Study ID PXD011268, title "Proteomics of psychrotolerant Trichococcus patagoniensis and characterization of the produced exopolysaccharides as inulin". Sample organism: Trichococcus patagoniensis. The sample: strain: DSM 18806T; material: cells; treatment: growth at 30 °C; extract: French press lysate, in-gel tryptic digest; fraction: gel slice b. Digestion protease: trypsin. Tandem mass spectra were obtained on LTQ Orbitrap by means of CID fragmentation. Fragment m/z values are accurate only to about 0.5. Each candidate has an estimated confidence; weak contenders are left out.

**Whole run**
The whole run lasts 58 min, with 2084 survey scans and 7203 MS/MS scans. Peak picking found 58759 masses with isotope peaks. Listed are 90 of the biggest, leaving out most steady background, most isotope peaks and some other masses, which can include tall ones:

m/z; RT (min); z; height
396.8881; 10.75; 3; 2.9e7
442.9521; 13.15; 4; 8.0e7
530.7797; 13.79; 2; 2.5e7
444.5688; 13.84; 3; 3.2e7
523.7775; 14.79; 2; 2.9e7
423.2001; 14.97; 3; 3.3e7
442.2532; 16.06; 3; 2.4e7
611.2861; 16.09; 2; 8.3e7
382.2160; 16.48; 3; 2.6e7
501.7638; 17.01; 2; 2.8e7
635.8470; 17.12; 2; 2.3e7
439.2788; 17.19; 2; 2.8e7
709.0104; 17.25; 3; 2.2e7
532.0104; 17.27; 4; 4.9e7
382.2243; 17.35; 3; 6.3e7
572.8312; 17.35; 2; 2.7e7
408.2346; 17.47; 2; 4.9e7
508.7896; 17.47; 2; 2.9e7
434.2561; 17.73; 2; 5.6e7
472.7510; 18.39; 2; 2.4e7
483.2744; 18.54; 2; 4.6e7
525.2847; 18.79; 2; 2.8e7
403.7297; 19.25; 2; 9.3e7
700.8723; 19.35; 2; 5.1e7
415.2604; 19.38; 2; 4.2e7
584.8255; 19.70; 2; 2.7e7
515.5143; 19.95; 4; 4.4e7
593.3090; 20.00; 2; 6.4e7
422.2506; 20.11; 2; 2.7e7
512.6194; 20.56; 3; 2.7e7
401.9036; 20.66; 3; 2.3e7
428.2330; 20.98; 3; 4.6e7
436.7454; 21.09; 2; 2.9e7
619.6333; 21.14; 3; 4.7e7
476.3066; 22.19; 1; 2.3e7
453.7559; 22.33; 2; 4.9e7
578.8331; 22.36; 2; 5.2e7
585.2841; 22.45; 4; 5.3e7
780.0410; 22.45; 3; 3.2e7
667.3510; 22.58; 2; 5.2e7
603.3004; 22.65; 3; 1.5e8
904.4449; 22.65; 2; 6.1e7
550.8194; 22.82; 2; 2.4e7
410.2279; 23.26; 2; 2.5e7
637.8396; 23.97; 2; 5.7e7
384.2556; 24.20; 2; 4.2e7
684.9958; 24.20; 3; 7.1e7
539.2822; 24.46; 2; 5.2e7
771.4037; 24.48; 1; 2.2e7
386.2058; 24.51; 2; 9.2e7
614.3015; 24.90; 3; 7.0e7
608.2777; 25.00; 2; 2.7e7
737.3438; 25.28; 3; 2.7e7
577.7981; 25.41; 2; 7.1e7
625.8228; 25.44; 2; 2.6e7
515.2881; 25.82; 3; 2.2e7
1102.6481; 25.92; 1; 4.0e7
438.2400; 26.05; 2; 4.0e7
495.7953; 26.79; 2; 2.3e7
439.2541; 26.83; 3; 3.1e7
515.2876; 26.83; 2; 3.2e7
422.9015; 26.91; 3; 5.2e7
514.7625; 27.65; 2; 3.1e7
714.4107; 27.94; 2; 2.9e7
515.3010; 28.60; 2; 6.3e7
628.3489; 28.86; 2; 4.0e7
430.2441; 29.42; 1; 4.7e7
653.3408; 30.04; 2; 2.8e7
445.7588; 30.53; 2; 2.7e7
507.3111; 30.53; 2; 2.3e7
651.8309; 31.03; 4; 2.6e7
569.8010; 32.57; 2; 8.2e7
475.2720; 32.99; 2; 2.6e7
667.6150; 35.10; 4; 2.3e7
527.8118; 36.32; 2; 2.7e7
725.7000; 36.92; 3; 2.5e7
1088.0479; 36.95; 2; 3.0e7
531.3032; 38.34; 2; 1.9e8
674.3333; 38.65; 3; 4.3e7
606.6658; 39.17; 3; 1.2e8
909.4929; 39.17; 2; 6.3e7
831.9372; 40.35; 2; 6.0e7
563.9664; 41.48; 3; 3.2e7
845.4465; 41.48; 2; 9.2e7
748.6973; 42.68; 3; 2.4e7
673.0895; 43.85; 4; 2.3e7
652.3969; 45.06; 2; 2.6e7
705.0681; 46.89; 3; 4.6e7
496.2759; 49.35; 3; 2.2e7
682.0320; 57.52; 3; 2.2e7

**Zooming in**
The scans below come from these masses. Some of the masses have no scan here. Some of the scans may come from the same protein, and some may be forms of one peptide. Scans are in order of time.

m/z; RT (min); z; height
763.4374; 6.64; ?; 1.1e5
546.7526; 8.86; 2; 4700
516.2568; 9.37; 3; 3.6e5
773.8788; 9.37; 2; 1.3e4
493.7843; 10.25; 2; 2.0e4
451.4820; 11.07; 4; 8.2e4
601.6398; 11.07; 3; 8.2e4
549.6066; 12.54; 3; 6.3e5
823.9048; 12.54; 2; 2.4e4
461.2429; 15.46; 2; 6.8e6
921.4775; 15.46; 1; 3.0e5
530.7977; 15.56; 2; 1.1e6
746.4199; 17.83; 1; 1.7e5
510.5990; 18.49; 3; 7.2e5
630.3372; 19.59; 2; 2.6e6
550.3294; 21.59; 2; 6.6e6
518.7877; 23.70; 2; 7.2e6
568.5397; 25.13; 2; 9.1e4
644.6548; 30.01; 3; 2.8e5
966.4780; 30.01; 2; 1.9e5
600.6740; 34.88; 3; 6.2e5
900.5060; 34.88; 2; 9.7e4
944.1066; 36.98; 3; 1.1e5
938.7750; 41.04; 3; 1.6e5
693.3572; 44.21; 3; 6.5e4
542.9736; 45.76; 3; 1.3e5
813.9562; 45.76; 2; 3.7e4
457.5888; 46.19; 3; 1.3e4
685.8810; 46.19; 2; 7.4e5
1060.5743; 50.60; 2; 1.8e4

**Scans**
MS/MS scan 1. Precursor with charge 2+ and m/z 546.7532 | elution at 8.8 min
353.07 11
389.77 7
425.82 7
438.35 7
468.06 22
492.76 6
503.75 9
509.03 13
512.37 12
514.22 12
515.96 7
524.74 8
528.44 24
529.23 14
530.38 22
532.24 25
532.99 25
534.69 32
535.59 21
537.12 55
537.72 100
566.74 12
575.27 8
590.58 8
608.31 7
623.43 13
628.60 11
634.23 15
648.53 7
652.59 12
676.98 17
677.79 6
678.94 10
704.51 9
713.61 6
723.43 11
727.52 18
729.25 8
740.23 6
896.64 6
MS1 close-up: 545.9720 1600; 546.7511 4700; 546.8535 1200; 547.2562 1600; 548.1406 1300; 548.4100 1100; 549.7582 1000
Annotated peaks:
m/z 537.12: y4+
m/z 608.31: y5+
m/z 723.43: y6+
m/z 537.72: precursor-H2O++
Rank 1: QQLDADM[Oxidation]QK
Match probability: 90%
Protein: ATP-dependent protease ATPase subunit HslU (hslU, A0A2T5IKV0)

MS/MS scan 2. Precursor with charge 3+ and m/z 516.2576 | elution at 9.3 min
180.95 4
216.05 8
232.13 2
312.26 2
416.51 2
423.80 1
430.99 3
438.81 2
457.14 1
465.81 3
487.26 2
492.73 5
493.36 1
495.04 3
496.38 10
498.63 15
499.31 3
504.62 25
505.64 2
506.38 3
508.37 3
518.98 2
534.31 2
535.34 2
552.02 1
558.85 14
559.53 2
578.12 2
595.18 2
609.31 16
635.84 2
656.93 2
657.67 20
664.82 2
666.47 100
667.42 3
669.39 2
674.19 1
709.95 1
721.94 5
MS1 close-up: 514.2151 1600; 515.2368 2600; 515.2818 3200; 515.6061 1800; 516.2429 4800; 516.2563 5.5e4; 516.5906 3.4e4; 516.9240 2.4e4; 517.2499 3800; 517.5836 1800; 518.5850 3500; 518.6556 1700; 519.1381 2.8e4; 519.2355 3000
Annotated peaks:
m/z 416.51: y7++
m/z 465.81: y8++
m/z 558.85: y10++
m/z 609.31: y11++
m/z 666.47: y12++
m/z 216.05: b2+
m/z 430.99: b4+
m/z 657.67: y12-H2O++ or y12-NH3++
Rank 1: SQNTGEVSREGVQR
Match probability: 90%
Protein: ATP-dependent protease ATPase subunit HslU (hslU, A0A2T5IKV0)

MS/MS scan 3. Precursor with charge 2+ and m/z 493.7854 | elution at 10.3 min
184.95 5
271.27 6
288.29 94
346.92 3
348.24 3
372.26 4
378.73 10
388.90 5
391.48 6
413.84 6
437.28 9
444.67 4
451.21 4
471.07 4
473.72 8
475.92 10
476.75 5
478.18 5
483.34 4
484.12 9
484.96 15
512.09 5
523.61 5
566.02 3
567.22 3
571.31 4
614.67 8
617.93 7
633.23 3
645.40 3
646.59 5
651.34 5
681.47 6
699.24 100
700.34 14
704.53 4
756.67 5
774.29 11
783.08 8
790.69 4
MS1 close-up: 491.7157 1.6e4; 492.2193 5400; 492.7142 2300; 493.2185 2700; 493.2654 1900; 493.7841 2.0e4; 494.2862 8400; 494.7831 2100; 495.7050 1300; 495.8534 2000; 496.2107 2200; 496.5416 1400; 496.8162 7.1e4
Annotated peaks:
m/z 288.29: y2+
m/z 645.40: y5+
m/z 774.29: y6+
m/z 437.28: y7++
m/z 699.24: b6+
m/z 378.73: y6-H2O++
m/z 184.95: a2+
m/z 484.96: precursor-H2O++
m/z 700.34: b6+ 13C
Rank 1: IVENKDLR
Match probability: 50%
Protein: ATP-dependent protease ATPase subunit HslU (hslU, A0A2T5IKV0), if the peptide is right

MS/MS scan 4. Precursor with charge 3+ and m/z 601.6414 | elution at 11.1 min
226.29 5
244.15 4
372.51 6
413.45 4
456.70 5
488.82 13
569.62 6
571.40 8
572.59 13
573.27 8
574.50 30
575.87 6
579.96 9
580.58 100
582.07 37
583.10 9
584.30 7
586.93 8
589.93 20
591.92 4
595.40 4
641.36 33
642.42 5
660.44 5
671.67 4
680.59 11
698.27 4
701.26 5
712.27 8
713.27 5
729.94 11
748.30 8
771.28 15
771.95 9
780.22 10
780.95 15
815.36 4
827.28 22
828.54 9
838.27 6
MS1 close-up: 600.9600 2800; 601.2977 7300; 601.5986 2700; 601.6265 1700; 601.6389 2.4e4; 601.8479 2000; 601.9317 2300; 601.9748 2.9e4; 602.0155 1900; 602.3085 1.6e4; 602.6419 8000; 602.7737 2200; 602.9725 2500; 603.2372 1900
Annotated peaks:
m/z 244.15: y2+
m/z 573.27: y5+
m/z 701.26: y6+
m/z 488.82: y8++
m/z 582.07: y10++
m/z 641.36: b5+
m/z 712.27: b6+
m/z 827.28: b7+
m/z 680.59: b11++
m/z 729.94: b12++
m/z 780.22: b13++
m/z 771.28: b13-H2O++
m/z 642.42: b5+ 13C
Rank 1: RQQLDADM[Oxidation]QKEVTPK
Match probability: 99%
Protein: ATP-dependent protease ATPase subunit HslU (hslU, A0A2T5IKV0)

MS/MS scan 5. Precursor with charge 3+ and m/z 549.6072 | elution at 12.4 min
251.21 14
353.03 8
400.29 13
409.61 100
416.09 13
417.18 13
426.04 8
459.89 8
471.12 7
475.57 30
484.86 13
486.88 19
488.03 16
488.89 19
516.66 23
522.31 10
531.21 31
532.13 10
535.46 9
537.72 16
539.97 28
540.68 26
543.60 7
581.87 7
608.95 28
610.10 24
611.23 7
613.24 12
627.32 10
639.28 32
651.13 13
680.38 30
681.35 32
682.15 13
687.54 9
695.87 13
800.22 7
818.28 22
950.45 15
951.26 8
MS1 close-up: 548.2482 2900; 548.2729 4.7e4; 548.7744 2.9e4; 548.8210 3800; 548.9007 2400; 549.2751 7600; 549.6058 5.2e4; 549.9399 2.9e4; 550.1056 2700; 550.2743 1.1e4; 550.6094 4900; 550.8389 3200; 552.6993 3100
Annotated peaks:
m/z 488.89: y8++
m/z 581.87: y10++
m/z 639.28: y11++
m/z 695.87: y12++
m/z 818.28: b7+
m/z 409.61: b7++
m/z 800.22: b7-H2O+
m/z 543.60: precursor-H2O+++
Rank 1: QQLDADM[Oxidation]QKEVTPK
Match probability: 90%
Protein: ATP-dependent protease ATPase subunit HslU (hslU, A0A2T5IKV0)

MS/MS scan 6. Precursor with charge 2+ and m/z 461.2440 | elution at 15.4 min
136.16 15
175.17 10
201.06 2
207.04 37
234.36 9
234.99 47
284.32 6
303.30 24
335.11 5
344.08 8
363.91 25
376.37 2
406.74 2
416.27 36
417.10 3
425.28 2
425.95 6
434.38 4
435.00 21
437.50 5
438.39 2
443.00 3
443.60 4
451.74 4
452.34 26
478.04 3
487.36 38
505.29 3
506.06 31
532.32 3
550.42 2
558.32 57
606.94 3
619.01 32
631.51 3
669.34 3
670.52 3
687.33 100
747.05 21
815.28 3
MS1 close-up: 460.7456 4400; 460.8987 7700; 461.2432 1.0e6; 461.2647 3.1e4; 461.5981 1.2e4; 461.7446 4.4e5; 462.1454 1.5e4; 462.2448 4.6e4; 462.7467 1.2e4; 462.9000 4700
Annotated peaks:
m/z 175.17: y1+
m/z 303.30: y2+
m/z 416.27: y3+
m/z 487.36: y4+
m/z 558.32: y5+
m/z 687.33: y6+
m/z 344.08: y6++
m/z 425.95: y7++
m/z 234.99: b2+
m/z 363.91: b3+
m/z 435.00: b4+
m/z 506.06: b5+
m/z 619.01: b6+
m/z 747.05: b7+
m/z 669.34: y6-H2O+
m/z 207.04: a2+
m/z 452.34: precursor-H2O++
m/z 136.16: immonium Y
Rank 1: AYEAALQR
Match probability: 99%
Protein: ATP-dependent protease ATPase subunit HslU (hslU, A0A2T5IKV0)

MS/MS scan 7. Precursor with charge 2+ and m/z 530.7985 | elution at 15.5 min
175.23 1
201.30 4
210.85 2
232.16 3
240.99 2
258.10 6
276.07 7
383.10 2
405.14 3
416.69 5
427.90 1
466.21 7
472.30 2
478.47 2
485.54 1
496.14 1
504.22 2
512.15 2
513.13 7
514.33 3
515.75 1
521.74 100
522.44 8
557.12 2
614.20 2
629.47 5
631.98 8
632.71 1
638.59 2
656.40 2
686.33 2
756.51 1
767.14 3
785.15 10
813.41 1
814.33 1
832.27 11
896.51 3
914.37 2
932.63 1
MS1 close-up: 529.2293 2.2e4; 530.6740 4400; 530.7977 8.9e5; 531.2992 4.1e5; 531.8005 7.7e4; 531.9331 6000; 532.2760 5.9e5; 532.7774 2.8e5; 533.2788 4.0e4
Annotated peaks:
m/z 276.07: y2+
m/z 405.14: y3+
m/z 504.22: y4+
m/z 832.27: y7+
m/z 416.69: y7++
m/z 466.21: y8++
m/z 785.15: b7+
m/z 258.10: y2-H2O+
m/z 614.20: y5-H2O+
m/z 210.85: b2-H2O+
m/z 767.14: b7-H2O+
m/z 896.51: b8-H2O+
m/z 521.74: precursor-H2O++
Rank 1: EVSIKVEEK
Match probability: 99%
Protein: ATP-dependent protease ATPase subunit HslU (hslU, A0A2T5IKV0)

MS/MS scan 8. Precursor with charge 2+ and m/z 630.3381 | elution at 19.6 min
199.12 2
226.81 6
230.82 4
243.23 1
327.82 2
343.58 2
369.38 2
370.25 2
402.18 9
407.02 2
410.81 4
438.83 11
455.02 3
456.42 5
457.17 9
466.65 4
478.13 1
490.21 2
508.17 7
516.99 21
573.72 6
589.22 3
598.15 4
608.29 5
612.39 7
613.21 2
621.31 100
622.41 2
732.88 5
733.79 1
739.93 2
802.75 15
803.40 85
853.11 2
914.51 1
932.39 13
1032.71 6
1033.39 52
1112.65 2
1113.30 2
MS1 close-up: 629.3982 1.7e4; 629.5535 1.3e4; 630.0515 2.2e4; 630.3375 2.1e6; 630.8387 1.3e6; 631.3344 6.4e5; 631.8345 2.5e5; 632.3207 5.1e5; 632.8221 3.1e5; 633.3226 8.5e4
Annotated peaks:
m/z 407.02: y3+
m/z 803.40: y7+
m/z 402.18: y7++
m/z 932.39: y8+
m/z 466.65: y8++
m/z 1033.39: y9+
m/z 516.99: y9++
m/z 573.72: y10++
m/z 457.17: b4+
m/z 508.17: y9-H2O++
m/z 199.12: a2+
m/z 621.31: precursor-H2O++
Rank 1: ILTEPNNAM[Oxidation]LK
Match probability: 99%
Protein: ATP-dependent protease ATPase subunit HslU (hslU, A0A2T5IKV0)

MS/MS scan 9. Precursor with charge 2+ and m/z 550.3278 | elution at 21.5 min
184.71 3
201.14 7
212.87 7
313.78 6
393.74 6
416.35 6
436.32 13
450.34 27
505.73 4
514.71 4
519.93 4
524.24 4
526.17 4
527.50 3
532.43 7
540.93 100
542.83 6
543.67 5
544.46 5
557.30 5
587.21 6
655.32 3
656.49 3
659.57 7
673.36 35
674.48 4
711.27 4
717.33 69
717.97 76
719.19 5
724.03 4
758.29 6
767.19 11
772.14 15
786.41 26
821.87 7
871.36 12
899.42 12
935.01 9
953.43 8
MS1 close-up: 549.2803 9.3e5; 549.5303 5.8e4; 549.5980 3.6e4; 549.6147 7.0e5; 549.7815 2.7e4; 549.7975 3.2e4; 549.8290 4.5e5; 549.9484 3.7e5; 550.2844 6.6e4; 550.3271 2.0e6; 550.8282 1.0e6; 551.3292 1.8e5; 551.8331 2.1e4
Annotated peaks:
m/z 416.35: y3+
m/z 673.36: y5+
m/z 786.41: y6+
m/z 393.74: y6++
m/z 899.42: y7+
m/z 450.34: y7++
m/z 514.71: y8++
m/z 201.14: b2+
m/z 953.43: b8+
m/z 655.32: y5-H2O+
m/z 540.93: precursor-H2O++
m/z 674.48: y5+ 13C
Rank 1: AEIIEQLRK
Match probability: 99%
Protein: ATP-dependent protease ATPase subunit HslU (hslU, A0A2T5IKV0)

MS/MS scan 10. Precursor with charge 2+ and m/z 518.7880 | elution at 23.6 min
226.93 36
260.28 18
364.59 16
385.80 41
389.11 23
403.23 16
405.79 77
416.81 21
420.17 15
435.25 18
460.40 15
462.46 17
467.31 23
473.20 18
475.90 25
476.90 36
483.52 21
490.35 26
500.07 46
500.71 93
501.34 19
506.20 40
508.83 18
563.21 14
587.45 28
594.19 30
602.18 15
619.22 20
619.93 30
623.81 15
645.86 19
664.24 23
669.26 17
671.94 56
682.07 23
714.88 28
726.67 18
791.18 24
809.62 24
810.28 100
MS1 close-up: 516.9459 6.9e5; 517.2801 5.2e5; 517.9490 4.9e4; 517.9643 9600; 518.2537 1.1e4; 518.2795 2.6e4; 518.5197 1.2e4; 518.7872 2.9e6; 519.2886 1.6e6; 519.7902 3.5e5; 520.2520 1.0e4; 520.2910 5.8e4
Annotated peaks: none made
Rank 1: none found

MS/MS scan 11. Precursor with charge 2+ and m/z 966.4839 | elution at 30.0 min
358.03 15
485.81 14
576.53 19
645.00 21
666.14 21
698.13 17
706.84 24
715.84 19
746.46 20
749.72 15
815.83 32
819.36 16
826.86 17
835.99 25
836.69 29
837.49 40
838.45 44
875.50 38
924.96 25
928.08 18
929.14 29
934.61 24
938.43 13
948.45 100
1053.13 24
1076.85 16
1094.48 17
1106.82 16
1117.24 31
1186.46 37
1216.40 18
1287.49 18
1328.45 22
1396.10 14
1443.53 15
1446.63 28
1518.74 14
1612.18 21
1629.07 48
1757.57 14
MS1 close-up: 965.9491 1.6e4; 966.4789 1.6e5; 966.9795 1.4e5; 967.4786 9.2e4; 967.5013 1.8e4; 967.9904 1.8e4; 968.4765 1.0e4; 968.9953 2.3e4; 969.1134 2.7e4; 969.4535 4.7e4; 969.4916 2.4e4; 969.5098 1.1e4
Annotated peaks:
m/z 645.00: y6+
m/z 746.46: y7+
m/z 875.50: y8+
m/z 1117.24: y10+
m/z 1216.40: y11+
m/z 1446.63: y13+
m/z 815.83: y15++
m/z 929.14: b9+
m/z 1186.46: b11+
m/z 1287.49: b12+
m/z 1757.57: b17+
m/z 1328.45: y12-NH3+
m/z 698.13: b7-H2O+
Rank 1: MAVIATEVNQETDNIGAR
Match probability: 90%
Protein: ATP-dependent protease ATPase subunit HslU (hslU, A0A2T5IKV0)

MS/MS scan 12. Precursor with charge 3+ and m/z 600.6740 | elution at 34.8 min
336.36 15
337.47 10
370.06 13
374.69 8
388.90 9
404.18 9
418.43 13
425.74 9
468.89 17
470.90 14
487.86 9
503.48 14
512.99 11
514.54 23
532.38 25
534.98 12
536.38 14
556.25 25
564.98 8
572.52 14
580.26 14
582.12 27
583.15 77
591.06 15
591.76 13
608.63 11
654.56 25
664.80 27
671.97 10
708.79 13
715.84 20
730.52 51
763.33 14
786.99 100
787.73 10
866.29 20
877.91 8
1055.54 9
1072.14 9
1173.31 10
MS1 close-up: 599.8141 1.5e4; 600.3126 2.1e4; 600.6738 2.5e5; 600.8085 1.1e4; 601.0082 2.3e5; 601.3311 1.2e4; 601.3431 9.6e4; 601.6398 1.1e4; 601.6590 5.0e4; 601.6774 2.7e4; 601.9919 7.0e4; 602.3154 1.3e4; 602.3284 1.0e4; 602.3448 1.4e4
Annotated peaks:
m/z 580.26: y11++
m/z 608.63: y12++
m/z 664.80: y13++
m/z 730.52: y14++
m/z 786.99: y15++
m/z 591.76: b12++
m/z 763.33: b15++
m/z 583.15: b12-NH3++
Rank 1: NILMIGPTGVGKTELTR
Match probability: 99%
Protein: ATP-dependent protease ATPase subunit HslU (hslU, A0A2T5IKV0)

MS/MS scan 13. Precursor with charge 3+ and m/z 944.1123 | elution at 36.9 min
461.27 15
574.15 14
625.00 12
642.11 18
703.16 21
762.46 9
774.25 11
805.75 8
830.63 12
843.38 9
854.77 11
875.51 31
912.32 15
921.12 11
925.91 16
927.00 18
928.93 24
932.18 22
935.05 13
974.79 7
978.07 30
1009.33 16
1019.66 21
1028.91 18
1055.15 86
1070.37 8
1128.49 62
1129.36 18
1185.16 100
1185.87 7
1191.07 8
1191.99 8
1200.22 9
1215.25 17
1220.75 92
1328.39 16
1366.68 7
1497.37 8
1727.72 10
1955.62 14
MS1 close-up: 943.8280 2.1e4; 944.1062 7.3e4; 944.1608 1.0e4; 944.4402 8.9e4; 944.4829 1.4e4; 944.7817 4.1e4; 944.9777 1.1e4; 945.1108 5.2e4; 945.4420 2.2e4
Annotated peaks:
m/z 461.27: y4+
m/z 574.15: y5+
m/z 703.16: y6+
m/z 774.25: y7+
m/z 875.51: y8+
m/z 1200.22: y21++
m/z 642.11: b6+
m/z 1497.37: b13+
m/z 1727.72: b15+
m/z 928.93: b16++
m/z 1955.62: b17+
m/z 978.07: b17++
m/z 1028.91: b18++
m/z 1185.16: b21++
m/z 1220.75: b22++
m/z 1328.39: b24++
m/z 1191.07: y21-H2O++
m/z 625.00: b6-NH3+
m/z 1019.66: b18-H2O++
m/z 1055.15: b19-H2O++
Rank 1: NLGM[Oxidation]PLPENQEEETEEVTAEIAQSR
Match probability: 90%
Protein: ATP-dependent protease ATPase subunit HslU (hslU, A0A2T5IKV0)

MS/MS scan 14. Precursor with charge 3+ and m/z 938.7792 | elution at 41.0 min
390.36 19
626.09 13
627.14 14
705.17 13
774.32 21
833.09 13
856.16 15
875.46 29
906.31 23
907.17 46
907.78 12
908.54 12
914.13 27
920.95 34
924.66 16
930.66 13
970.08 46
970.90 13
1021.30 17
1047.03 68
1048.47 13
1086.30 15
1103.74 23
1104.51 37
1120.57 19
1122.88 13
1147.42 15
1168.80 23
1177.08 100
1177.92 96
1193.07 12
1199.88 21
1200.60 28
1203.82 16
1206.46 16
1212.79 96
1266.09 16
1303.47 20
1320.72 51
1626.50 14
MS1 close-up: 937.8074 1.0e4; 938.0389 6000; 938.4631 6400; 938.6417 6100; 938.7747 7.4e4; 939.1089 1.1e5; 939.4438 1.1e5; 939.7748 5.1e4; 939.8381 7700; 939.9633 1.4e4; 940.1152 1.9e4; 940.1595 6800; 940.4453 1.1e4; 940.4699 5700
Against scan 13, the neutral mass is about 16.00 Da lighter. The peaks in common include that scan's y7+, y8+ and y21++. Moved by the same mass, divided by the ion's charge: that scan's b16++ to 920.95, b18++ to 1021.30, b22++ to 1212.79, b24++ to 1320.72.
Annotated peaks:
m/z 390.36: y3+
m/z 774.32: y7+
m/z 875.46: y8+
m/z 1103.74: y10+
m/z 1199.88: y21++
m/z 920.95: b16++
m/z 1021.30: b18++
m/z 1212.79: b22++
m/z 1320.72: b24++
m/z 1086.30: y19-H2O++
m/z 1206.46: b11-NH3+
m/z 1168.80: b21-H2O++
Rank 1: NLGMPLPENQEEETEEVTAEIAQSR
Match probability: 90%
Protein: ATP-dependent protease ATPase subunit HslU (hslU, A0A2T5IKV0)

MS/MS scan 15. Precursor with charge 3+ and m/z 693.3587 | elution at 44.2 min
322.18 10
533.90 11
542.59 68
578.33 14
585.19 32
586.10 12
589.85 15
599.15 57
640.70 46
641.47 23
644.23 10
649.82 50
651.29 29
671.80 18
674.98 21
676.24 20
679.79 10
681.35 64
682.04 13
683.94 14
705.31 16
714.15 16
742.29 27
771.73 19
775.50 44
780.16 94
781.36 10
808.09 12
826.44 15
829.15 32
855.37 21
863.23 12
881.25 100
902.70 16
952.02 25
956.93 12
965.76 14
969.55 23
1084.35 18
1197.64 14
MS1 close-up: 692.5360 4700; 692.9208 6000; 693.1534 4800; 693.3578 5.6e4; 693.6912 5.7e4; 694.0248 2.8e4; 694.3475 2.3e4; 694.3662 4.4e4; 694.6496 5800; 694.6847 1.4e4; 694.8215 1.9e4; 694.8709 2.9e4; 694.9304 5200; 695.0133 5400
Annotated peaks:
m/z 651.29: y5+
m/z 780.16: y6+
m/z 881.25: y7+
m/z 965.76: y16++
m/z 644.23: y16+++
m/z 742.29: b6+
m/z 855.37: b7+
m/z 969.55: b8+
m/z 1084.35: b9+
m/z 542.59: b9++
m/z 1197.64: b10+
m/z 599.15: b10++
m/z 649.82: b11++
m/z 771.73: b13++
m/z 829.15: b14++
m/z 902.70: b15++
m/z 863.23: y7-H2O+
m/z 956.93: y16-H2O++
m/z 533.90: b9-H2O++
m/z 640.70: b11-H2O++
m/z 705.31: b12-H2O++
Rank 1: FPIRVELNDLTEDDFVR
Match probability: 99%
Protein: ATP-dependent protease ATPase subunit HslU (hslU, A0A2T5IKV0)

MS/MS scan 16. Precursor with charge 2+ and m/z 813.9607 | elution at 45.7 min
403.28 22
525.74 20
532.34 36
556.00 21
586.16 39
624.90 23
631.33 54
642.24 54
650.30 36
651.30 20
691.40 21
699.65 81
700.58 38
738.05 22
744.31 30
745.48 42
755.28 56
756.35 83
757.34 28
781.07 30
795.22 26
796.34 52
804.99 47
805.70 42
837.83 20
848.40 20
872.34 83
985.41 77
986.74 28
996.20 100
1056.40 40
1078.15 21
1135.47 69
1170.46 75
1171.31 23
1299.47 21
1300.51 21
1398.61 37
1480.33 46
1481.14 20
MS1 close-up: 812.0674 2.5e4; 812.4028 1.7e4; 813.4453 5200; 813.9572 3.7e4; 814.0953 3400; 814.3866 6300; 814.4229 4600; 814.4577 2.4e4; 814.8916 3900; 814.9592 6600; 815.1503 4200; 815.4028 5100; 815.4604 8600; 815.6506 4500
Annotated peaks:
m/z 403.28: y3+
m/z 532.34: y4+
m/z 631.33: y5+
m/z 744.31: y6+
m/z 872.34: y7+
m/z 985.41: y8+
m/z 1056.40: y9+
m/z 1170.46: y10+
m/z 586.16: y10++
m/z 1299.47: y11+
m/z 650.30: y11++
m/z 1398.61: y12+
m/z 699.65: y12++
m/z 756.35: y13++
m/z 642.24: b6+
m/z 755.28: b7+
m/z 996.20: b9+
m/z 624.90: b6-NH3+
m/z 738.05: b7-NH3+
m/z 804.99: precursor-H2O++
m/z 1171.31: y10+ 13C
Rank 1: DLVENAIQIVEKQK
Match probability: 99%
Protein: ATP-dependent protease ATPase subunit HslU (hslU, A0A2T5IKV0)

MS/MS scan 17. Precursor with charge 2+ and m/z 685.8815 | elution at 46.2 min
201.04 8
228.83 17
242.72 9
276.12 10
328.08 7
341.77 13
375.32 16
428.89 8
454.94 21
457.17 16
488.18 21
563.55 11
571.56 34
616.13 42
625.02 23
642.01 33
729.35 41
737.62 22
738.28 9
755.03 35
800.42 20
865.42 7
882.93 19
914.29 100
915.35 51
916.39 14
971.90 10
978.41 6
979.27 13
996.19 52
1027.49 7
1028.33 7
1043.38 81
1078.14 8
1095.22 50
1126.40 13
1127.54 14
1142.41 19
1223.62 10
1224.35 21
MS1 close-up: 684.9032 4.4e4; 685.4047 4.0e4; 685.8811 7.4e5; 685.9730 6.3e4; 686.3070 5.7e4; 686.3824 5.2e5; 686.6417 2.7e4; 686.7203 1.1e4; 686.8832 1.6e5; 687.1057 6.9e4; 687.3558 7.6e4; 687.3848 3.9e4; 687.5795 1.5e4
Compared with scan 16, the neutral mass is about 256.16 Da lighter. Shared peaks include scan 16's b6+, b7+ and b9+. Moved by the same mass: that scan's y4+ to 276.12 (y2+ here), y6+ to 488.18 (y4+ here), y7+ to 616.13 (y5+ here), y8+ to 729.35 (y6+ here), y9+ to 800.42 (y7+ here).
Annotated peaks:
m/z 276.12: y2+
m/z 488.18: y4+
m/z 616.13: y5+
m/z 729.35: y6+
m/z 800.42: y7+
m/z 914.29: y8+
m/z 1043.38: y9+
m/z 1142.41: y10+
m/z 571.56: y10++
m/z 228.83: b2+
m/z 328.08: b3+
m/z 457.17: b4+
m/z 642.01: b6+
m/z 755.03: b7+
m/z 996.19: b9+
m/z 1095.22: b10+
m/z 1224.35: b11+
m/z 625.02: b6-NH3+
m/z 738.28: b7-NH3+
m/z 865.42: b8-H2O+
m/z 978.41: b9-H2O+
m/z 979.27: b9-NH3+
m/z 1078.14: b10-NH3+
m/z 201.04: a2+
m/z 428.89: a4+
m/z 915.35: y8+ 13C
Rank 1: DLVENAIQIVEK
Match probability: 99%
Protein: ATP-dependent protease ATPase subunit HslU (hslU, A0A2T5IKV0)

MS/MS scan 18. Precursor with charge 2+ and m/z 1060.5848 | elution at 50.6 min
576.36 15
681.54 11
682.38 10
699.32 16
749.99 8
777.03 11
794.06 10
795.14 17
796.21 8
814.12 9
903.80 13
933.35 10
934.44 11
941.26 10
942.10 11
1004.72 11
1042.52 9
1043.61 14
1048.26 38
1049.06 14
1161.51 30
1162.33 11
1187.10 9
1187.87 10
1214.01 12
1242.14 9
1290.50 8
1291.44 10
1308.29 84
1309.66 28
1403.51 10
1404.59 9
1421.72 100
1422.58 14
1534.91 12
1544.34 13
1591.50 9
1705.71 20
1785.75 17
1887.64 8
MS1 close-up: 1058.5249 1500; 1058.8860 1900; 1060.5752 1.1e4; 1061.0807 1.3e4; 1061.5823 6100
Annotated peaks:
m/z 576.36: y5+
m/z 933.35: y8+
m/z 1048.26: y9+
m/z 1161.51: y10+
m/z 1308.29: y11+
m/z 1421.72: y12+
m/z 1534.91: y13+
m/z 1705.71: y15+
m/z 903.80: y16++
m/z 699.32: b7+
m/z 1785.75: b16+
m/z 1290.50: y11-H2O+
m/z 795.14: b8-NH3+
m/z 941.26: b9-H2O+
m/z 796.21: b8-NH3+ 13C
m/z 1162.33: y10+ 13C
m/z 1422.58: y12+ 13C
Rank 1: LAETNGIIFIDEIDKITSK
Match probability: 99%
Protein: ATP-dependent protease ATPase subunit HslU (hslU, A0A2T5IKV0)

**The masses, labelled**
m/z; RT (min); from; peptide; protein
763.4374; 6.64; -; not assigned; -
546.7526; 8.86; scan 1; QQLDADM[Oxidation]QK; hslU
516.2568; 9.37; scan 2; SQNTGEVSREGVQR; hslU
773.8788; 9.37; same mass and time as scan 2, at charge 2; SQNTGEVSREGVQR; hslU
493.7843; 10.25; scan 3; IVENKDLR (uncertain); hslU, if the peptide is right
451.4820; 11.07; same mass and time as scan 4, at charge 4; RQQLDADM[Oxidation]QKEVTPK; hslU
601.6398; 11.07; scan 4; RQQLDADM[Oxidation]QKEVTPK; hslU
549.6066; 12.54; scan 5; QQLDADM[Oxidation]QKEVTPK; hslU
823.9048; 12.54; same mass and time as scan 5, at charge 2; QQLDADM[Oxidation]QKEVTPK; hslU
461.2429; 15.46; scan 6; AYEAALQR; hslU
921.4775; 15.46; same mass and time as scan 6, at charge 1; AYEAALQR; hslU
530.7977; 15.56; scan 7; EVSIKVEEK; hslU
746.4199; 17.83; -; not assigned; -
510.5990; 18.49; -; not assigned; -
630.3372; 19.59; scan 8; ILTEPNNAM[Oxidation]LK; hslU
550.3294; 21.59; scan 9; AEIIEQLRK; hslU
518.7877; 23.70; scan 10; not assigned; -
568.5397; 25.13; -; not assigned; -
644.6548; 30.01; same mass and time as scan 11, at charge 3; MAVIATEVNQETDNIGAR; hslU
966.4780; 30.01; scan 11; MAVIATEVNQETDNIGAR; hslU
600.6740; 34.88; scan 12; NILMIGPTGVGKTELTR; hslU
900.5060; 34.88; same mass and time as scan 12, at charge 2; NILMIGPTGVGKTELTR; hslU
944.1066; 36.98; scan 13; NLGM[Oxidation]PLPENQEEETEEVTAEIAQSR; hslU
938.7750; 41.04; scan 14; NLGMPLPENQEEETEEVTAEIAQSR; hslU
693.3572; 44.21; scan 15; FPIRVELNDLTEDDFVR; hslU
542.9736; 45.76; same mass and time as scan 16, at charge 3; DLVENAIQIVEKQK; hslU
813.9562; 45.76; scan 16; DLVENAIQIVEKQK; hslU
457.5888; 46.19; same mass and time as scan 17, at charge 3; DLVENAIQIVEK; hslU
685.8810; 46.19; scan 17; DLVENAIQIVEK; hslU
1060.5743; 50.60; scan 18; LAETNGIIFIDEIDKITSK; hslU

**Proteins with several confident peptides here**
- Scans 1, 2, 4, 5, 6, 7, 8, 9, 11, 12, 13, 14, 15, 16, 17 and 18: 15 peptides of ATP-dependent protease ATPase subunit HslU (hslU, A0A2T5IKV0). These scans cover residues 40-71, 105-118, 126-133, 161-194, 201-209, 273-305, 352-379 and 402-419 of its 469 residues. Scan 3 may belong here too.